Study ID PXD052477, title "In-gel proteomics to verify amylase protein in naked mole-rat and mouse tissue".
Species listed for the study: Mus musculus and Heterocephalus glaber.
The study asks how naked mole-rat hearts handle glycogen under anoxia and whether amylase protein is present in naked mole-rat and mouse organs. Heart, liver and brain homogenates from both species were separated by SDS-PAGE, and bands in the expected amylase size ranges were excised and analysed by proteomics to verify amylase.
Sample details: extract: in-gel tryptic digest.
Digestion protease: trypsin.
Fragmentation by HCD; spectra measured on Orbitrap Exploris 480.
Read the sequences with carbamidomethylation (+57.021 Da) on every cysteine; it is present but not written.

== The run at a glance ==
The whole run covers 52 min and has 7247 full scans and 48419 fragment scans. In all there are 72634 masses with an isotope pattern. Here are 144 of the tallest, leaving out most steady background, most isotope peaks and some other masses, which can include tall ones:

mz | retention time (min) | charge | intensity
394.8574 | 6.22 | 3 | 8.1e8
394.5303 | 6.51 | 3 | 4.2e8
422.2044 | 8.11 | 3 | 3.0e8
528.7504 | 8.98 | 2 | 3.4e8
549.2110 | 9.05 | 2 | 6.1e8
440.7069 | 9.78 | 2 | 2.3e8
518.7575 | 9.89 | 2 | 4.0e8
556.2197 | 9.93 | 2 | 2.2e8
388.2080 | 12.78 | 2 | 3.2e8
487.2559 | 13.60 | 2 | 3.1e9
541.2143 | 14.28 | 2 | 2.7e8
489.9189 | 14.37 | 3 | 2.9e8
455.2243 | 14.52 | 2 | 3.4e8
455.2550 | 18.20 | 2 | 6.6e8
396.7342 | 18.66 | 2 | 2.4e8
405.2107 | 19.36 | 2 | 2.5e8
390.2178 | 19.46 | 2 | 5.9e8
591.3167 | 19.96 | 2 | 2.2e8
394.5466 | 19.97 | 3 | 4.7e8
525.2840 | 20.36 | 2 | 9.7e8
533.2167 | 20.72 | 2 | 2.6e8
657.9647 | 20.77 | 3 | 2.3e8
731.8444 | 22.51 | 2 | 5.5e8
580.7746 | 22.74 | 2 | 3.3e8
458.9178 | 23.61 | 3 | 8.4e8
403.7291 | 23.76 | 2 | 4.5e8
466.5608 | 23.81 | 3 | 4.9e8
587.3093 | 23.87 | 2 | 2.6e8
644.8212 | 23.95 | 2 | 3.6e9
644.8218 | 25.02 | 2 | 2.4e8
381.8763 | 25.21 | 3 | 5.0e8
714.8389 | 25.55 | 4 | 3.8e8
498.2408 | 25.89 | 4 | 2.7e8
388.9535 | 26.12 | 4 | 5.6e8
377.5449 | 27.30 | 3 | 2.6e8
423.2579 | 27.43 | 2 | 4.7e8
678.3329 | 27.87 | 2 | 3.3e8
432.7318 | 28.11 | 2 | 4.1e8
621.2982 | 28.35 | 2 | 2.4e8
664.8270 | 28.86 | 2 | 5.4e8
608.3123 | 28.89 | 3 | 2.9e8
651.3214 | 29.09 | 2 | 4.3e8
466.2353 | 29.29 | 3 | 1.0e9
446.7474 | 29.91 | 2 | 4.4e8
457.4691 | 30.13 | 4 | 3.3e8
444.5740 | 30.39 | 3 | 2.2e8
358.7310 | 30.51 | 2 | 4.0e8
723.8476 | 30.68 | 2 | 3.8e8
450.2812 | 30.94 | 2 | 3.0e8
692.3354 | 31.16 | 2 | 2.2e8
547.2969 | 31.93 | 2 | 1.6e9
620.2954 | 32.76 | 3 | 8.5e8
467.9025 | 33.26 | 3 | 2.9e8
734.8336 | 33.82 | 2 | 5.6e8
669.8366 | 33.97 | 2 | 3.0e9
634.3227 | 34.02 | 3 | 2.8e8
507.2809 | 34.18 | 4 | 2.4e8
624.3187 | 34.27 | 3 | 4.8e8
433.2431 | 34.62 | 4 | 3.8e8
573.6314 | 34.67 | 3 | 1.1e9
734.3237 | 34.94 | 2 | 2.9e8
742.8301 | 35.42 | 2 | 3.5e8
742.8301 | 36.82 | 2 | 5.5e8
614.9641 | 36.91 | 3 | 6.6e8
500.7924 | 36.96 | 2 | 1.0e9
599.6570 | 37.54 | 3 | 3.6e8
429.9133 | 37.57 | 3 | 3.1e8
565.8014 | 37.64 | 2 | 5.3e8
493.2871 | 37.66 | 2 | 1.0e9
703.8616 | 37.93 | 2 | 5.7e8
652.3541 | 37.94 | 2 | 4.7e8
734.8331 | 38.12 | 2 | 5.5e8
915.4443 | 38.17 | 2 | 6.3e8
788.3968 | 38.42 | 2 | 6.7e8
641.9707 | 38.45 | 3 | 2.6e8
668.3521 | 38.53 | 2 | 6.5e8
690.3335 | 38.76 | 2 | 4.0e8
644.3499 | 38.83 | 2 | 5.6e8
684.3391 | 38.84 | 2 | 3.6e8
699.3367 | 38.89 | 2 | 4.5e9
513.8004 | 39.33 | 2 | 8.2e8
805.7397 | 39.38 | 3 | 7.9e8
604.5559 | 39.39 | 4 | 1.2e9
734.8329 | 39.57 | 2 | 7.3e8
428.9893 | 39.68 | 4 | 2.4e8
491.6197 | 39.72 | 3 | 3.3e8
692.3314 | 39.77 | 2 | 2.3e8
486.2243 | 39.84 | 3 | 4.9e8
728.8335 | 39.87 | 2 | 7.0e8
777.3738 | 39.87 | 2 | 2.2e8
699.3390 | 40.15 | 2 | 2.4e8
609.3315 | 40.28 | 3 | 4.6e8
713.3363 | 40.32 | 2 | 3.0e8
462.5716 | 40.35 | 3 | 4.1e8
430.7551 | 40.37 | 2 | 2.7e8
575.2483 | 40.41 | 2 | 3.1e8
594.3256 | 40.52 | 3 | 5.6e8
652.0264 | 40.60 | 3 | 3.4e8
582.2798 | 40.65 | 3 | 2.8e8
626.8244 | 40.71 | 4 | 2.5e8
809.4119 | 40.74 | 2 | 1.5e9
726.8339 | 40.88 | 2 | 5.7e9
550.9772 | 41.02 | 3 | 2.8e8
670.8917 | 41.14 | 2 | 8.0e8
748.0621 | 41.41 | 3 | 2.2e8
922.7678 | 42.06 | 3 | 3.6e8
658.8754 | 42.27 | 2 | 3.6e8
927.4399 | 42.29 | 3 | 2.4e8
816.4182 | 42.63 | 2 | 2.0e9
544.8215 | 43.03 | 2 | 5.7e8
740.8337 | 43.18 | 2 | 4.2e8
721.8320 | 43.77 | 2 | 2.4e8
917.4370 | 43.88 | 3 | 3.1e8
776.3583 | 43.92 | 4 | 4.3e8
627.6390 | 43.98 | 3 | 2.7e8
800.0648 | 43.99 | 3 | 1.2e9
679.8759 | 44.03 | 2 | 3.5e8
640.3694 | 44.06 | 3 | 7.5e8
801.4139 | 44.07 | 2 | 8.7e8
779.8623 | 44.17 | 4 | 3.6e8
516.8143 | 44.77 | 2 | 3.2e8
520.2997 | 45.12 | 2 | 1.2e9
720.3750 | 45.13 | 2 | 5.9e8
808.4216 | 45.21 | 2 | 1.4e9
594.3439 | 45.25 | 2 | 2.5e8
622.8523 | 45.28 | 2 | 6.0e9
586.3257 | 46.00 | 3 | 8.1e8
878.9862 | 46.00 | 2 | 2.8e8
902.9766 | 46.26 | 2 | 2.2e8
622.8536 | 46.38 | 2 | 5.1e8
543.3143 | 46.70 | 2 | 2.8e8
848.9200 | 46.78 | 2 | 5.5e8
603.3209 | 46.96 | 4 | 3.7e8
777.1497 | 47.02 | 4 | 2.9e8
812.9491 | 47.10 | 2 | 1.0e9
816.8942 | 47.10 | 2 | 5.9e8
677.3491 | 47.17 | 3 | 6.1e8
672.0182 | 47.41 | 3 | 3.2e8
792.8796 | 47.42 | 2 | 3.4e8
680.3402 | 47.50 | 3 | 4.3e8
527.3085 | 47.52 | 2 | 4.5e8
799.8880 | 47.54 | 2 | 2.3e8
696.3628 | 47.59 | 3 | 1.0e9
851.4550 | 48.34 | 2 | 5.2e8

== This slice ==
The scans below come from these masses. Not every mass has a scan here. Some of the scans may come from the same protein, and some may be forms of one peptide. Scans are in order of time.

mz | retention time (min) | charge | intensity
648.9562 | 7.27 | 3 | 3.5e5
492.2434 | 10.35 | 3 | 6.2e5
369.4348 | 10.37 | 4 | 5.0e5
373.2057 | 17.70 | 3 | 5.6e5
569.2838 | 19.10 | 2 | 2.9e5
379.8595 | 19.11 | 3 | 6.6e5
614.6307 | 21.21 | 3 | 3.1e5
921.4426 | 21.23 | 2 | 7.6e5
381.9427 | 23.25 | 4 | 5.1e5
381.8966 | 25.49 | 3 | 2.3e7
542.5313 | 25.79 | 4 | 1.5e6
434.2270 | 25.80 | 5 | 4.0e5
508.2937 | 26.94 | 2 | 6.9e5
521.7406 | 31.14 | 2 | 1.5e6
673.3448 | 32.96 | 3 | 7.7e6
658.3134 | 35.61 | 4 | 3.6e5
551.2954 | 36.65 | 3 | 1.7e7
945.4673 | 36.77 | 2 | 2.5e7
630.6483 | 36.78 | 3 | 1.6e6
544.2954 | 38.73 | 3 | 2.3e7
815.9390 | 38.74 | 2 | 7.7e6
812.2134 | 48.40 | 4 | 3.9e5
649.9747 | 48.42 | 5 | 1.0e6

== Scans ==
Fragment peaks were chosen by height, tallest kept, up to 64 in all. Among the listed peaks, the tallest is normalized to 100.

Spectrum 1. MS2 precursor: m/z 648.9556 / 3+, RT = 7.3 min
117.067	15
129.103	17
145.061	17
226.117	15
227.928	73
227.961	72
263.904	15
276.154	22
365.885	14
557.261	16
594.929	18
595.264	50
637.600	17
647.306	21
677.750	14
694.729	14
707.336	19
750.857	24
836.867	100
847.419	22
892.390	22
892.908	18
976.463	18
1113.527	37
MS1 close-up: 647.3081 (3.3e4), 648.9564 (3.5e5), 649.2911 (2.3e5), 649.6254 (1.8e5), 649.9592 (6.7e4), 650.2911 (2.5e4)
Possible sequences:
1. GSQGDSDGKHETVNQEEK (high)
Explained peaks: [(276.154, "y2+"), (647.306, "y5+"), (847.419, "y7+"), (976.463, "y8+"), (1113.527, "y9+"), (557.261, "y9++"), (707.336, "y12++"), (750.857, "y13++"), (836.867, "y15++"), (145.061, "b2+"), (129.103, "y1-H2O+"), (892.390, "y16-NH3++"), (117.067, "a2+")]

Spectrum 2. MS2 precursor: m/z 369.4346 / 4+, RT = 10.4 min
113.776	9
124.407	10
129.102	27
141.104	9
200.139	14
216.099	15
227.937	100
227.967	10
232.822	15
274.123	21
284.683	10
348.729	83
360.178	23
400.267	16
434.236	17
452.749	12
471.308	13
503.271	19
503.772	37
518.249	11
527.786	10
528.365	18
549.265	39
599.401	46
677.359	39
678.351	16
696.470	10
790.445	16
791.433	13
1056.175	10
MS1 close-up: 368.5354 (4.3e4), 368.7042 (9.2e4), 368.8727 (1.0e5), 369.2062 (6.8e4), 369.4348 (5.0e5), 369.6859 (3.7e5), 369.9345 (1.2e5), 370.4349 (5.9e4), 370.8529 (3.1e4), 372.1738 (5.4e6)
Possible sequences:
1. ICM[Oxidation]NEDPAKRPK (high)
Explained peaks: [(400.267, "y3+"), (528.365, "y4+"), (599.401, "y5+"), (348.729, "y6++"), (232.822, "y6+++"), (527.786, "y9++"), (274.123, "b2+"), (129.102, "y1-H2O+")]

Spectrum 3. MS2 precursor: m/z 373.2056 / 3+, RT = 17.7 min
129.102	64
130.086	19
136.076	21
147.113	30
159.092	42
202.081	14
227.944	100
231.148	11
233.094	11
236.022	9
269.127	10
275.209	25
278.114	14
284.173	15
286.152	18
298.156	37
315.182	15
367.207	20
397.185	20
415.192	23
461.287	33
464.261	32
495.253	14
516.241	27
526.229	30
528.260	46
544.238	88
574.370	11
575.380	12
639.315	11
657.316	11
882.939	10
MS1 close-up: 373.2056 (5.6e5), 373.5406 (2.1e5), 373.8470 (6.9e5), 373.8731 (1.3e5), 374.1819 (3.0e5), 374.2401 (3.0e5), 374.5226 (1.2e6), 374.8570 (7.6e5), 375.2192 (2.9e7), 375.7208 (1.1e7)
Possible sequences:
1. EREELWKK (high)
Explained peaks: [(147.113, "y1+"), (275.209, "y2+"), (461.287, "y3+"), (231.148, "y3++"), (574.370, "y4+"), (286.152, "b2+"), (415.192, "b3+"), (544.238, "b4+"), (657.316, "b5+"), (129.102, "y1-H2O+"), (130.086, "y1-NH3+"), (269.127, "b2-NH3+"), (397.185, "b3-H2O+"), (526.229, "b4-H2O+"), (639.315, "b5-H2O+"), (516.241, "a4+"), (367.207, "precursor-H2O+++"), (315.182, "internal WK"), (159.092, "imm W")]

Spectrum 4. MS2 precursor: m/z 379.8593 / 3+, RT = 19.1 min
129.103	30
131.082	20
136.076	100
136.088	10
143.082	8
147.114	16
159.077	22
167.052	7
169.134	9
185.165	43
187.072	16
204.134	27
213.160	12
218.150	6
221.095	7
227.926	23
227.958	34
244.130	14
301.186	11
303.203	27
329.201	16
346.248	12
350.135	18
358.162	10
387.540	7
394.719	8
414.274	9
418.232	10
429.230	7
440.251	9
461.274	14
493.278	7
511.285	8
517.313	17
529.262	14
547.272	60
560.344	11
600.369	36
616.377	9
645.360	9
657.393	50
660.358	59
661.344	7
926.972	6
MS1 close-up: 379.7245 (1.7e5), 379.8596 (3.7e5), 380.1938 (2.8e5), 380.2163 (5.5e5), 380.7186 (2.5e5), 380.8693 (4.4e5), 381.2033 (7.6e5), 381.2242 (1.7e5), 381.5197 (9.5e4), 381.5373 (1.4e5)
Possible sequences:
1. YGEMPVDKAK (high)
Explained peaks: [(147.114, "y1+"), (218.150, "y2+"), (346.248, "y3+"), (461.274, "y4+"), (560.344, "y5+"), (657.393, "y6+"), (329.201, "y6++"), (394.719, "y7++"), (221.095, "b2+"), (350.135, "b3+"), (129.103, "y1-H2O+"), (440.251, "internal PVDK"), (136.076, "imm Y")]

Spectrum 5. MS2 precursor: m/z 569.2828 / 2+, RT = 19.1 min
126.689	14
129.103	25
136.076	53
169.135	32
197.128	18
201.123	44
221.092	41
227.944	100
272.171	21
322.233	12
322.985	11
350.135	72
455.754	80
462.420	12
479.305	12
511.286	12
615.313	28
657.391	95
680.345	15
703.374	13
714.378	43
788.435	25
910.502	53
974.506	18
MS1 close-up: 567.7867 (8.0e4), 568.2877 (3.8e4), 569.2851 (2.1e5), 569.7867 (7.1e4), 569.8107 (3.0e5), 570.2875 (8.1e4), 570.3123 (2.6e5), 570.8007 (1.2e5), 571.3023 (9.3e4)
Same neutral mass as scan 4, in a different charge state and at about the same time. Shared peaks include that scan's b2+, b3+ and y6+.
Possible sequences:
1. YGEMPVDKAK (fairly high)
Explained peaks: [(657.391, "y6+"), (788.435, "y7+"), (974.506, "y9+"), (221.092, "b2+"), (350.135, "b3+"), (129.103, "y1-H2O+"), (201.123, "y2-NH3+"), (169.135, "internal PV-CO"), (197.128, "internal PV"), (511.286, "internal PVDKA"), (136.076, "imm Y")]

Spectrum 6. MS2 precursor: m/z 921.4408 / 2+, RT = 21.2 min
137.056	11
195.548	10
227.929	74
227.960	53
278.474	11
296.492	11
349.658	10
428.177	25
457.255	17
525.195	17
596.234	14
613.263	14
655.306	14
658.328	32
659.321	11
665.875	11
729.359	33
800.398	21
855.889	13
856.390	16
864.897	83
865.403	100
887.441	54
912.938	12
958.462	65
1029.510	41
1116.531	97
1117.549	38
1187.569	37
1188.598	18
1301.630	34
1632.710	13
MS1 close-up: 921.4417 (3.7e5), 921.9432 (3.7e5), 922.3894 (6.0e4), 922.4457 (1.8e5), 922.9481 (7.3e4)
Possible sequences:
1. LPGGTDNASAASAAGGSGPQR (high)
Explained peaks: [(457.255, "y4+"), (658.328, "y7+"), (729.359, "y8+"), (800.398, "y9+"), (887.441, "y10+"), (958.462, "y11+"), (1029.510, "y12+"), (1116.531, "y13+"), (1187.569, "y14+"), (1301.630, "y15+"), (864.897, "y20++"), (655.306, "b7+"), (855.889, "y20-H2O++"), (856.390, "y20-NH3++"), (912.938, "precursor-NH3++"), (428.177, "internal PGGTD"), (865.403, "y20++ isotope")]

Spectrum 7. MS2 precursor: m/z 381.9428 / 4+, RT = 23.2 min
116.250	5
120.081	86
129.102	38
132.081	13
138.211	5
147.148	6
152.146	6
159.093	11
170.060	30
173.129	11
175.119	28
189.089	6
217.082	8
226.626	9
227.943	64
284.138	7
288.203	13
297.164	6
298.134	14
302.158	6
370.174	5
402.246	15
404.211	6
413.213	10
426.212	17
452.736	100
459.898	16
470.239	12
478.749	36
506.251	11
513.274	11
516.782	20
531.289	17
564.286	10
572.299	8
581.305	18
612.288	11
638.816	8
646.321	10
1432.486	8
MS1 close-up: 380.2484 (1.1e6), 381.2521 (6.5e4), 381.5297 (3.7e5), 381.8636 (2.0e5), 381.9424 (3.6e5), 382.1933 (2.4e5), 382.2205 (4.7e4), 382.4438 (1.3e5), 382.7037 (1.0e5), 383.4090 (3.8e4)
Possible sequences:
1. FTDEKPVDRFDR (high)
Explained peaks: [(175.119, "y1+"), (297.164, "y4++"), (404.211, "y6++"), (452.736, "y7++"), (302.158, "y7+++"), (516.782, "y8++"), (581.305, "y9++"), (638.816, "y10++"), (426.212, "y10+++"), (459.898, "y11+++"), (572.299, "y9-H2O++"), (189.089, "internal TD-CO"), (217.082, "internal TD"), (120.081, "imm F")]

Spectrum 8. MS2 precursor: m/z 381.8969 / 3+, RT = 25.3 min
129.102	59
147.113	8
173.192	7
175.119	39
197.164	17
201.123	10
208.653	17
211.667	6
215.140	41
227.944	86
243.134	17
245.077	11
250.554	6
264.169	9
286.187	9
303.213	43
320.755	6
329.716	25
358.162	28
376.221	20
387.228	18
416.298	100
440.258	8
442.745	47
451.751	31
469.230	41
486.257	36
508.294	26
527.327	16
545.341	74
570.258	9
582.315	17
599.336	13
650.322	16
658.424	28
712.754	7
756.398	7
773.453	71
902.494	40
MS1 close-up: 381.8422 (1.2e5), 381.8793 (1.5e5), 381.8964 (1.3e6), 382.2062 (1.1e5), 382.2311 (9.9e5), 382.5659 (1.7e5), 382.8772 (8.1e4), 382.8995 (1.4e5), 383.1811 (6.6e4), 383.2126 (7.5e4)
Possible sequences:
1. KLEDLELKR (high)
Explained peaks: [(175.119, "y1+"), (303.213, "y2+"), (416.298, "y3+"), (208.653, "y3++"), (545.341, "y4+"), (658.424, "y5+"), (329.716, "y5++"), (773.453, "y6+"), (387.228, "y6++"), (902.494, "y7+"), (451.751, "y7++"), (508.294, "y8++"), (486.257, "b4+"), (599.336, "b5+"), (286.187, "y2-NH3+"), (527.327, "y4-H2O+"), (264.169, "y4-H2O++"), (442.745, "y7-H2O++"), (469.230, "b4-NH3+"), (582.315, "b5-NH3+"), (376.221, "precursor-NH3+++"), (215.140, "internal LE-CO"), (243.134, "internal LE"), (245.077, "internal ED"), (358.162, "internal LED")]

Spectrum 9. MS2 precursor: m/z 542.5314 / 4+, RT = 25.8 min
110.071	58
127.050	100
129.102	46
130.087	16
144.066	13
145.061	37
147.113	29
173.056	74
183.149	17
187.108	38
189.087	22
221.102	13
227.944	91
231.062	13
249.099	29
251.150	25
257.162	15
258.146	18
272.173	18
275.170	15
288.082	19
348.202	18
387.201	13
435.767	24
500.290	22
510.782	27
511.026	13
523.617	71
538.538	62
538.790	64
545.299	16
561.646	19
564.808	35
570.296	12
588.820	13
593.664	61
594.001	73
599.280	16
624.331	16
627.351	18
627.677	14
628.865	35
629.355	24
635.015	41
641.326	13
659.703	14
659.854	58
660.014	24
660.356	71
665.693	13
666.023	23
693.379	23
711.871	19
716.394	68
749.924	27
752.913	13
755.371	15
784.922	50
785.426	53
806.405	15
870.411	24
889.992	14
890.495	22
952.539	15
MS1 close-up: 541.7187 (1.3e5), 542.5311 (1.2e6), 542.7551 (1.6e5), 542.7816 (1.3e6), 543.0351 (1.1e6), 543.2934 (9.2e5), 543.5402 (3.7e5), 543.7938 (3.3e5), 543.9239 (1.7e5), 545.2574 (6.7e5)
Possible sequences:
1. GDDTPLHLAASHGHRDIVQK (high)
Explained peaks: [(147.113, "y1+"), (275.170, "y2+"), (952.539, "y8+"), (545.299, "y9++"), (588.820, "y10++"), (624.331, "y11++"), (659.854, "y12++"), (716.394, "y13++"), (784.922, "y14++"), (523.617, "y14+++"), (889.992, "y16++"), (593.664, "y16+++"), (627.351, "y17+++"), (665.693, "y18+++"), (173.056, "b2+"), (288.082, "b3+"), (129.102, "y1-H2O+"), (130.087, "y1-NH3+"), (257.162, "y2-H2O+"), (258.146, "y2-NH3+"), (599.280, "b12-H2O++"), (145.061, "a2+"), (348.202, "internal PLH"), (110.071, "imm H"), (594.001, "y16+++ isotope"), (660.356, "y12++ isotope"), (666.023, "y18+++ isotope"), (785.426, "y14++ isotope"), (890.495, "y16++ isotope")]

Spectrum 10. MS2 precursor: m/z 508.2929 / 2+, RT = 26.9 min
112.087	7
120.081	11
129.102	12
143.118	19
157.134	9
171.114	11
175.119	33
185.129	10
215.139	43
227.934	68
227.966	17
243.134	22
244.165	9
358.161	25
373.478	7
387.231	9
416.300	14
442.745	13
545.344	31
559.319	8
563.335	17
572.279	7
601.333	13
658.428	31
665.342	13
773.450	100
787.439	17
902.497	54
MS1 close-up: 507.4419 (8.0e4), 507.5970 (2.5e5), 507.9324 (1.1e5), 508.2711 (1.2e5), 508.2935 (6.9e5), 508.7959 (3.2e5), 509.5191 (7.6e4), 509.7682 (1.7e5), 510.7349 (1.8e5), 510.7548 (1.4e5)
Against scan 8, the neutral mass is about 128.10 Da lighter. Recurring here: scan 8's y1+, y3+, y4+, y5+, y6+, y6++ and y7+. Moved by the same mass: scan 8's b4+ to 358.161 (b3+ here).
Possible sequences:
1. LEDLELKR (high)
Explained peaks: [(175.119, "y1+"), (416.300, "y3+"), (545.344, "y4+"), (658.428, "y5+"), (773.450, "y6+"), (387.231, "y6++"), (902.497, "y7+"), (243.134, "b2+"), (358.161, "b3+"), (442.745, "y7-H2O++"), (215.139, "a2+"), (112.087, "imm R-NH3")]

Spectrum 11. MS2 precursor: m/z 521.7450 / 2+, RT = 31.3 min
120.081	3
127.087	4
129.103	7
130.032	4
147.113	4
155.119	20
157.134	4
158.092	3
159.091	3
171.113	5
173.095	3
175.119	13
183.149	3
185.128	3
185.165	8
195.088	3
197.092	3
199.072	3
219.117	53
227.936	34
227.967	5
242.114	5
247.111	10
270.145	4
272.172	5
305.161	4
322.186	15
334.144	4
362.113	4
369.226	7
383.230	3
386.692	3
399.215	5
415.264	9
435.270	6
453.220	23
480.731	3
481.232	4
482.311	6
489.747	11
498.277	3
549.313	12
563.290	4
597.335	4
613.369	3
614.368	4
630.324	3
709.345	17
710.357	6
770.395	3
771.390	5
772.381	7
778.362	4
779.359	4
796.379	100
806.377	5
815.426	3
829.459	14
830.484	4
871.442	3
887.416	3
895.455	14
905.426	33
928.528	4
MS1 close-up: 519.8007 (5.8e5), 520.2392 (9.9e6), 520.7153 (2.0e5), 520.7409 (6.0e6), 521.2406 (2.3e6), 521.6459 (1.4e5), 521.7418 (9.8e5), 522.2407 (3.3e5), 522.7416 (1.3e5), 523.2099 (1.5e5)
Possible sequences:
1. M[Oxidation]VSCNIFR (high)
Explained peaks: [(175.119, "y1+"), (322.186, "y2+"), (435.270, "y3+"), (549.313, "y4+"), (709.345, "y5+"), (796.379, "y6+"), (895.455, "y7+"), (247.111, "b2+"), (334.144, "b3+"), (158.092, "y1-NH3+"), (305.161, "y2-NH3+"), (778.362, "y6-H2O+"), (779.359, "y6-NH3+"), (270.145, "b3-CH4SO+"), (219.117, "a2+"), (489.747, "precursor-CH4SO++"), (362.113, "internal SCN"), (120.081, "imm F")]

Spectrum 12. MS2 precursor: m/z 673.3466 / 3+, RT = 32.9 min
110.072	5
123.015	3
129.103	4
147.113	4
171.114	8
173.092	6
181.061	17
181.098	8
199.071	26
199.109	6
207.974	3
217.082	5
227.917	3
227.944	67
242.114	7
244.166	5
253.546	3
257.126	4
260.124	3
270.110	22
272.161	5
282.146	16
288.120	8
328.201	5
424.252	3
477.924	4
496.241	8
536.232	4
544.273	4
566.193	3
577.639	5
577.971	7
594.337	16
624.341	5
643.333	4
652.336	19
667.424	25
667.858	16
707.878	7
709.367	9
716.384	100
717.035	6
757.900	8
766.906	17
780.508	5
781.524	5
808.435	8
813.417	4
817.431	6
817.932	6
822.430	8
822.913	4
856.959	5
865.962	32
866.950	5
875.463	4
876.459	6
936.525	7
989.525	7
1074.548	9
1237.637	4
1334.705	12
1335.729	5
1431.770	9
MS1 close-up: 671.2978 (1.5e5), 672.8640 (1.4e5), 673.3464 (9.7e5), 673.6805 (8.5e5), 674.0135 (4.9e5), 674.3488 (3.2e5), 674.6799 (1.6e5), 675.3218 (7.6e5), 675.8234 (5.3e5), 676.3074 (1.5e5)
Possible sequences:
1. [Acetyl]-SSAPTTPPSVDKVDGFSRK (high)
Explained peaks: [(147.113, "y1+"), (594.337, "y5+"), (709.367, "y6+"), (808.435, "y7+"), (936.525, "y8+"), (1334.705, "y12+"), (667.858, "y12++"), (1431.770, "y13+"), (716.384, "y13++"), (766.906, "y14++"), (817.431, "y15++"), (865.962, "y16++"), (577.639, "y16+++"), (217.082, "b2+"), (288.120, "b3+"), (129.103, "y1-H2O+"), (707.878, "y13-NH3++"), (757.900, "y14-H2O++"), (856.959, "y16-H2O++"), (199.071, "b2-H2O+"), (270.110, "b3-H2O+"), (260.124, "a3+"), (171.114, "internal PT-CO"), (181.098, "internal PT-H2O"), (199.109, "internal PT"), (282.146, "internal PPS"), (496.241, "internal PPSVD"), (624.341, "internal PPSVDK"), (577.971, "y16+++ isotope"), (817.932, "y15++ isotope")]

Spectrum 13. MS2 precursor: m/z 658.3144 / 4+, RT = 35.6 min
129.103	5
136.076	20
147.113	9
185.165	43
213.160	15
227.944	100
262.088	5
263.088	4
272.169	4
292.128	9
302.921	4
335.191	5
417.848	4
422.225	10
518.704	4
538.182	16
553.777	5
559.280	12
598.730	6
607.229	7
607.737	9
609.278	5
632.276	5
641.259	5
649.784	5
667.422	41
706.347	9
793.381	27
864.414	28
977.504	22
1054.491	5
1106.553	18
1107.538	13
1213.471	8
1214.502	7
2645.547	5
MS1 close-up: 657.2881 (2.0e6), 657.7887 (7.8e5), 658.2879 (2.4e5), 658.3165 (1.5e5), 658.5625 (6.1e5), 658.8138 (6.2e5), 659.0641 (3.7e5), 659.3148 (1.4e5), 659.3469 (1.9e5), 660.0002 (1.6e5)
Possible sequences:
1. VLYQM[Oxidation]GHEYSSNVELASFHSTSK (fairly high)
Explained peaks: [(147.113, "y1+"), (335.191, "y3+"), (422.225, "y4+"), (559.280, "y5+"), (706.347, "y6+"), (793.381, "y7+"), (864.414, "y8+"), (977.504, "y9+"), (1106.553, "y10+"), (553.777, "y10++"), (213.160, "b2+"), (129.103, "y1-H2O+"), (185.165, "a2+"), (292.128, "internal YQ"), (136.076, "imm Y")]

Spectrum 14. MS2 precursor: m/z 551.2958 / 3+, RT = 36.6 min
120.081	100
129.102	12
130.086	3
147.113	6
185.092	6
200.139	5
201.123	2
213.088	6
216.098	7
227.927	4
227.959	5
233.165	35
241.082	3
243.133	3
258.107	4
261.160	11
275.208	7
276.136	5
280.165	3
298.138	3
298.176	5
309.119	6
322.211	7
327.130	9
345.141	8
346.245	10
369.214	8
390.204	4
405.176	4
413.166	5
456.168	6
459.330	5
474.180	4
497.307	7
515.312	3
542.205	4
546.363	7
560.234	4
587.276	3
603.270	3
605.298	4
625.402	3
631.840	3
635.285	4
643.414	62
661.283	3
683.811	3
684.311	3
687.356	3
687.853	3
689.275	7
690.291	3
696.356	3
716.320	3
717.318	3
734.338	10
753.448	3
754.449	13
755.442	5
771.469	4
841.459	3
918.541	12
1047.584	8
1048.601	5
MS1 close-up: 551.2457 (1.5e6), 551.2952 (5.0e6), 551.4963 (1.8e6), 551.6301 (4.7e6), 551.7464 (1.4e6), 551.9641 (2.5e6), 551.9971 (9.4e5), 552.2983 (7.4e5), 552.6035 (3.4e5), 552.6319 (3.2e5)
Possible sequences:
1. FLESQEFQPSIAKK (high)
Explained peaks: [(147.113, "y1+"), (275.208, "y2+"), (346.245, "y3+"), (459.330, "y4+"), (546.363, "y5+"), (643.414, "y6+"), (322.211, "y6++"), (771.469, "y7+"), (918.541, "y8+"), (1047.584, "y9+"), (631.840, "y11++"), (696.356, "y12++"), (261.160, "b2+"), (390.204, "b3+"), (605.298, "b5+"), (734.338, "b6+"), (129.102, "y1-H2O+"), (130.086, "y1-NH3+"), (625.402, "y6-H2O+"), (754.449, "y7-NH3+"), (687.356, "y12-H2O++"), (687.853, "y12-NH3++"), (587.276, "b5-H2O+"), (716.320, "b6-H2O+"), (717.318, "b6-NH3+"), (233.165, "a2+"), (185.092, "internal PS"), (200.139, "internal AK"), (201.123, "internal SI"), (216.098, "internal SQ"), (243.133, "internal LE"), (258.107, "internal QE"), (276.136, "internal FQ"), (280.165, "internal PSI-H2O"), (298.176, "internal PSI"), (327.130, "internal ESQ-H2O"), (345.141, "internal ESQ"), (369.214, "internal PSIA"), (405.176, "internal QEF"), (474.180, "internal ESQE"), (497.307, "internal PSIAK"), (120.081, "imm F")]

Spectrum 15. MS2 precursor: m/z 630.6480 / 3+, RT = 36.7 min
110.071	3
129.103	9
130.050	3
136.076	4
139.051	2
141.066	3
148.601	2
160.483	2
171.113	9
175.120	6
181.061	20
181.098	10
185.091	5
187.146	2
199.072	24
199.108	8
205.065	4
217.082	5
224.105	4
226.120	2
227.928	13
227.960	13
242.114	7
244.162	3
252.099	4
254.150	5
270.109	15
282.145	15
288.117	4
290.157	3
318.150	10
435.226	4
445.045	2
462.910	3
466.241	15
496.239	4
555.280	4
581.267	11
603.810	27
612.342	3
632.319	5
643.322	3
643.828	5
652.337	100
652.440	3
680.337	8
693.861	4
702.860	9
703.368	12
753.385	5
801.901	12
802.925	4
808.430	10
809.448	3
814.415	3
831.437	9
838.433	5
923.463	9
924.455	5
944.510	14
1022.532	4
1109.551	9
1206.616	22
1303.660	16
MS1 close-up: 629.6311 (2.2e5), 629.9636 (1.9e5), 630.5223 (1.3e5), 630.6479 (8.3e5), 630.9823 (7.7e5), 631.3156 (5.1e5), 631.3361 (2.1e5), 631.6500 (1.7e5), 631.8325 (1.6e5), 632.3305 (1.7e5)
Compared with scan 12, this peptide measures about 128.10 Da lighter. The peaks in common include that scan's b2+ and b3+. Moved by the same mass: scan 12's y5+ to 466.241 (y4+ here), y6+ to 581.267 (y5+ here), y7+ to 680.337 (y6+ here), y8+ to 808.430 (y7+ here), y12+ to 1206.616 (y11+ here).
Possible sequences:
1. [Acetyl]-SSAPTTPPSVDKVDGFSR (high)
Explained peaks: [(175.120, "y1+"), (466.241, "y4+"), (581.267, "y5+"), (680.337, "y6+"), (808.430, "y7+"), (923.463, "y8+"), (1022.532, "y9+"), (1109.551, "y10+"), (555.280, "y10++"), (1206.616, "y11+"), (603.810, "y11++"), (1303.660, "y12+"), (652.337, "y12++"), (702.860, "y13++"), (753.385, "y14++"), (801.901, "y15++"), (130.050, "b1+"), (217.082, "b2+"), (288.117, "b3+"), (643.322, "y12-H2O++"), (643.828, "y12-NH3++"), (693.861, "y13-H2O++"), (199.072, "b2-H2O+"), (270.109, "b3-H2O+"), (171.113, "internal PT-CO"), (181.098, "internal PT-H2O"), (185.091, "internal PS"), (199.108, "internal PT"), (282.145, "internal PPS"), (496.239, "internal PPSVD")]

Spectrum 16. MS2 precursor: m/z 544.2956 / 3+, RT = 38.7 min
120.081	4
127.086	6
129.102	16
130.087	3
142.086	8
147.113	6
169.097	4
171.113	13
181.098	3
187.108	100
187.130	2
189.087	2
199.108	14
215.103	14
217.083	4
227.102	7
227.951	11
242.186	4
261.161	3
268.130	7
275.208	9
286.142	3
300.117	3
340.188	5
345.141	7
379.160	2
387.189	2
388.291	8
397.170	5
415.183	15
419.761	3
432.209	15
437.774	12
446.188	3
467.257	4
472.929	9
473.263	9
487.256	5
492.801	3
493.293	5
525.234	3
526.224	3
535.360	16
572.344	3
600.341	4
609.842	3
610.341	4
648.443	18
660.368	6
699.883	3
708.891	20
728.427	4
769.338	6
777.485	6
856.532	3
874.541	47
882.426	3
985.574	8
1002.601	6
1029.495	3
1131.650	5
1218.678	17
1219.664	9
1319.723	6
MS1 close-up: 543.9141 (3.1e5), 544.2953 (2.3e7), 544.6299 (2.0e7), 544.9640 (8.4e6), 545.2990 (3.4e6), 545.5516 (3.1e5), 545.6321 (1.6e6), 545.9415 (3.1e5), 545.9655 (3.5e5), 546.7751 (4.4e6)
Possible sequences:
1. DVPTSEQPELFLKK (high)
Explained peaks: [(147.113, "y1+"), (275.208, "y2+"), (388.291, "y3+"), (535.360, "y4+"), (648.443, "y5+"), (777.485, "y6+"), (874.541, "y7+"), (437.774, "y7++"), (1002.601, "y8+"), (1131.650, "y9+"), (1218.678, "y10+"), (609.842, "y10++"), (1319.723, "y11+"), (660.368, "y11++"), (708.891, "y12++"), (472.929, "y12+++"), (215.103, "b2+"), (129.102, "y1-H2O+"), (130.087, "y1-NH3+"), (856.532, "y7-H2O+"), (985.574, "y8-NH3+"), (492.801, "y8-H2O++"), (493.293, "y8-NH3++"), (699.883, "y12-H2O++"), (187.108, "a2+"), (171.113, "internal PT-CO"), (181.098, "internal PT-H2O"), (189.087, "internal TS"), (199.108, "internal PT"), (217.083, "internal SE"), (227.102, "internal PE"), (242.186, "internal LK"), (261.161, "internal LF"), (268.130, "internal PTS-H2O"), (286.142, "internal PTS"), (340.188, "internal PEL"), (345.141, "internal SEQ"), (415.183, "internal PTSE"), (446.188, "internal TSEQ"), (487.256, "internal PELF"), (600.341, "internal PELFL"), (120.081, "imm F"), (473.263, "y12+++ isotope"), (610.341, "y10++ isotope")]

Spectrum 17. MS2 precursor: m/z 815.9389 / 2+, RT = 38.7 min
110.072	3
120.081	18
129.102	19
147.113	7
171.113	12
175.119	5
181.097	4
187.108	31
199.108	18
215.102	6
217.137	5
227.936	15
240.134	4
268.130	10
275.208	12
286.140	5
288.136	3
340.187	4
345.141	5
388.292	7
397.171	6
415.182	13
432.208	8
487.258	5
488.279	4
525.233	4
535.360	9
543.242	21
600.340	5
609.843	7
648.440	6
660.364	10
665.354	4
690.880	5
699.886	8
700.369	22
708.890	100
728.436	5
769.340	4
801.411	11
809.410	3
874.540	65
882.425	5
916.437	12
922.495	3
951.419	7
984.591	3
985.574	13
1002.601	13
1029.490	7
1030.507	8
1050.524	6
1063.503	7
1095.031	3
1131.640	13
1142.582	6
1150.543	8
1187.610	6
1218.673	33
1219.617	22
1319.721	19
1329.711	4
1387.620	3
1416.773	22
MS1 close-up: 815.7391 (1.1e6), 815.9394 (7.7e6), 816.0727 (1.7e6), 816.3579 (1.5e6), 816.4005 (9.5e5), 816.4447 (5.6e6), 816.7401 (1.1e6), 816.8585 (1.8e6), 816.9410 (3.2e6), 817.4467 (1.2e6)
Same neutral mass as scan 16, at another charge and at about the same time. The peaks in common include scan 16's y7+, y8+, y9+, y10+, y10++, y11+, y11++ and y12++.
Possible sequences:
1. DVPTSEQPELFLKK (high)
Explained peaks: [(147.113, "y1+"), (275.208, "y2+"), (388.292, "y3+"), (535.360, "y4+"), (648.440, "y5+"), (874.540, "y7+"), (1002.601, "y8+"), (1131.640, "y9+"), (1218.673, "y10+"), (609.843, "y10++"), (1319.721, "y11+"), (660.364, "y11++"), (1416.773, "y12+"), (708.890, "y12++"), (215.102, "b2+"), (129.102, "y1-H2O+"), (984.591, "y8-H2O+"), (985.574, "y8-NH3+"), (699.886, "y12-H2O++"), (187.108, "a2+"), (171.113, "internal PT-CO"), (181.097, "internal PT-H2O"), (199.108, "internal PT"), (268.130, "internal PTS-H2O"), (286.140, "internal PTS"), (340.187, "internal PEL"), (345.141, "internal SEQ"), (415.182, "internal PTSE"), (487.258, "internal PELF"), (543.242, "internal PTSEQ"), (600.340, "internal PELFL"), (728.436, "internal PELFLK"), (120.081, "imm F")]

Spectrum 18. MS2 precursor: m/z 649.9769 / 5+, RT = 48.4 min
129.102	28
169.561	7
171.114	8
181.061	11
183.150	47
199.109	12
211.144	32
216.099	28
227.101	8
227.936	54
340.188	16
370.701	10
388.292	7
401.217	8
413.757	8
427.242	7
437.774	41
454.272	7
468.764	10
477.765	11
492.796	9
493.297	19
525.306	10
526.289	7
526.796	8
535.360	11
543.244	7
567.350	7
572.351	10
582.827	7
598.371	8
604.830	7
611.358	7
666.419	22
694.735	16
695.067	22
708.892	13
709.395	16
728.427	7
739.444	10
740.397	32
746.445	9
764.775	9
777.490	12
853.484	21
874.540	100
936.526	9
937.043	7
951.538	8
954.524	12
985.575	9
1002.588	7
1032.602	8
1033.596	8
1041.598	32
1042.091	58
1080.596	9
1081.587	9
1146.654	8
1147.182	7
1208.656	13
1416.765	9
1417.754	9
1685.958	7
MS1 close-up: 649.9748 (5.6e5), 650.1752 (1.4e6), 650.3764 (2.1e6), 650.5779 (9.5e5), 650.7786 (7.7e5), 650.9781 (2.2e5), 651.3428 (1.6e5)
Against scan 16, this peptide measures about 1614.98 Da heavier. Recurring here: scan 16's y3+, y4+, y6+, y7+, y7++, y8+ and y12++.
Possible sequences:
1. SQGKPIELTPLPLLKDVPTSEQPELFLKK (high)
Explained peaks: [(388.292, "y3+"), (535.360, "y4+"), (777.490, "y6+"), (874.540, "y7+"), (437.774, "y7++"), (1002.588, "y8+"), (1416.765, "y12+"), (708.892, "y12++"), (936.526, "y16++"), (1041.598, "y18++"), (694.735, "y18+++"), (1146.654, "y20++"), (764.775, "y20+++"), (216.099, "b2+"), (401.217, "b4+"), (611.358, "b6+"), (740.397, "b7+"), (370.701, "b7++"), (853.484, "b8+"), (427.242, "b8++"), (954.524, "b9+"), (477.765, "b9++"), (526.289, "b10++"), (582.827, "b11++"), (129.102, "y1-H2O+"), (985.575, "y8-NH3+"), (492.796, "y8-H2O++"), (493.297, "y8-NH3++"), (1032.602, "y18-H2O++"), (468.764, "b9-H2O++"), (171.114, "internal TP-CO"), (183.150, "internal PI-CO"), (199.109, "internal TP"), (211.144, "internal PI"), (227.101, "internal PE"), (340.188, "internal PIE"), (543.244, "internal PTSEQ"), (567.350, "internal PLLKD"), (666.419, "internal PLLKDV"), (695.067, "y18+++ isotope"), (709.395, "y12++ isotope"), (1042.091, "y18++ isotope")]

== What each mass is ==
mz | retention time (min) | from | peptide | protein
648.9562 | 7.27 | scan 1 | GSQGDSDGKHETVNQEEK | Efnb1
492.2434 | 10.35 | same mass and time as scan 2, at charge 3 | ICM[Oxidation]NEDPAKRPK | Ilk
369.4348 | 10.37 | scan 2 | ICM[Oxidation]NEDPAKRPK | Ilk
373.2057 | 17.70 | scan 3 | EREELWKK | Ppp2r5e (or a close relative)
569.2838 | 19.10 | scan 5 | YGEMPVDKAK | Ilk
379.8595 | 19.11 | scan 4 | YGEMPVDKAK | Ilk
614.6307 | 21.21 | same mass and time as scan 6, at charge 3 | LPGGTDNASAASAAGGSGPQR | Nptxr
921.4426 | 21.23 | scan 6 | LPGGTDNASAASAAGGSGPQR | Nptxr
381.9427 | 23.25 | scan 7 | FTDEKPVDRFDR | Habp4
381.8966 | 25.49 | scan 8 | KLEDLELKR | Ppp2r5e
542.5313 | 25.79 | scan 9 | GDDTPLHLAASHGHRDIVQK | Ilk
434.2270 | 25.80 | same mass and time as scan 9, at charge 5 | GDDTPLHLAASHGHRDIVQK | Ilk
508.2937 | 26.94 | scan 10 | LEDLELKR | Ppp2r5e
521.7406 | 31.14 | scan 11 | M[Oxidation]VSCNIFR | Ppp2r5e
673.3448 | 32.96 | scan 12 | [Acetyl]-SSAPTTPPSVDKVDGFSRK | Ppp2r5e
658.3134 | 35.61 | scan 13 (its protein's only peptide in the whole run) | VLYQM[Oxidation]GHEYSSNVELASFHSTSK | Gpt2 (rests on one peptide)
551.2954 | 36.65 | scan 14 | FLESQEFQPSIAKK | Ppp2r5e
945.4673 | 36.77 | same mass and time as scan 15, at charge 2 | [Acetyl]-SSAPTTPPSVDKVDGFSR | Ppp2r5e
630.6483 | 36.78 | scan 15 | [Acetyl]-SSAPTTPPSVDKVDGFSR | Ppp2r5e
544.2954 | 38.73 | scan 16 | DVPTSEQPELFLKK | Ppp2r5e
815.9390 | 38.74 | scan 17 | DVPTSEQPELFLKK | Ppp2r5e
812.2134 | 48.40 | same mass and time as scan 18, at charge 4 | SQGKPIELTPLPLLKDVPTSEQPELFLKK | Ppp2r5e
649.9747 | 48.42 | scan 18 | SQGKPIELTPLPLLKDVPTSEQPELFLKK | Ppp2r5e

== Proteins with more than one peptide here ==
- Scans 2, 4, 5 and 9: 3 peptides of Scaffold protein ILK (Ilk, O55222, Mus musculus). These scans cover residues 66-85, 132-141 and 427-438 of its 452 residues.
- Scans 3, 8, 10, 11, 12, 14, 15, 16, 17 and 18: 9 peptides of Serine/threonine-protein phosphatase 2A 56 kDa regulatory subunit epsilon isoform (Ppp2r5e, Q61151, Mus musculus). These scans cover residues 2-20, 38-66, 118-125, 161-174 and 442-457 of its 467 residues. 1 of the peptides could also come from a close relative.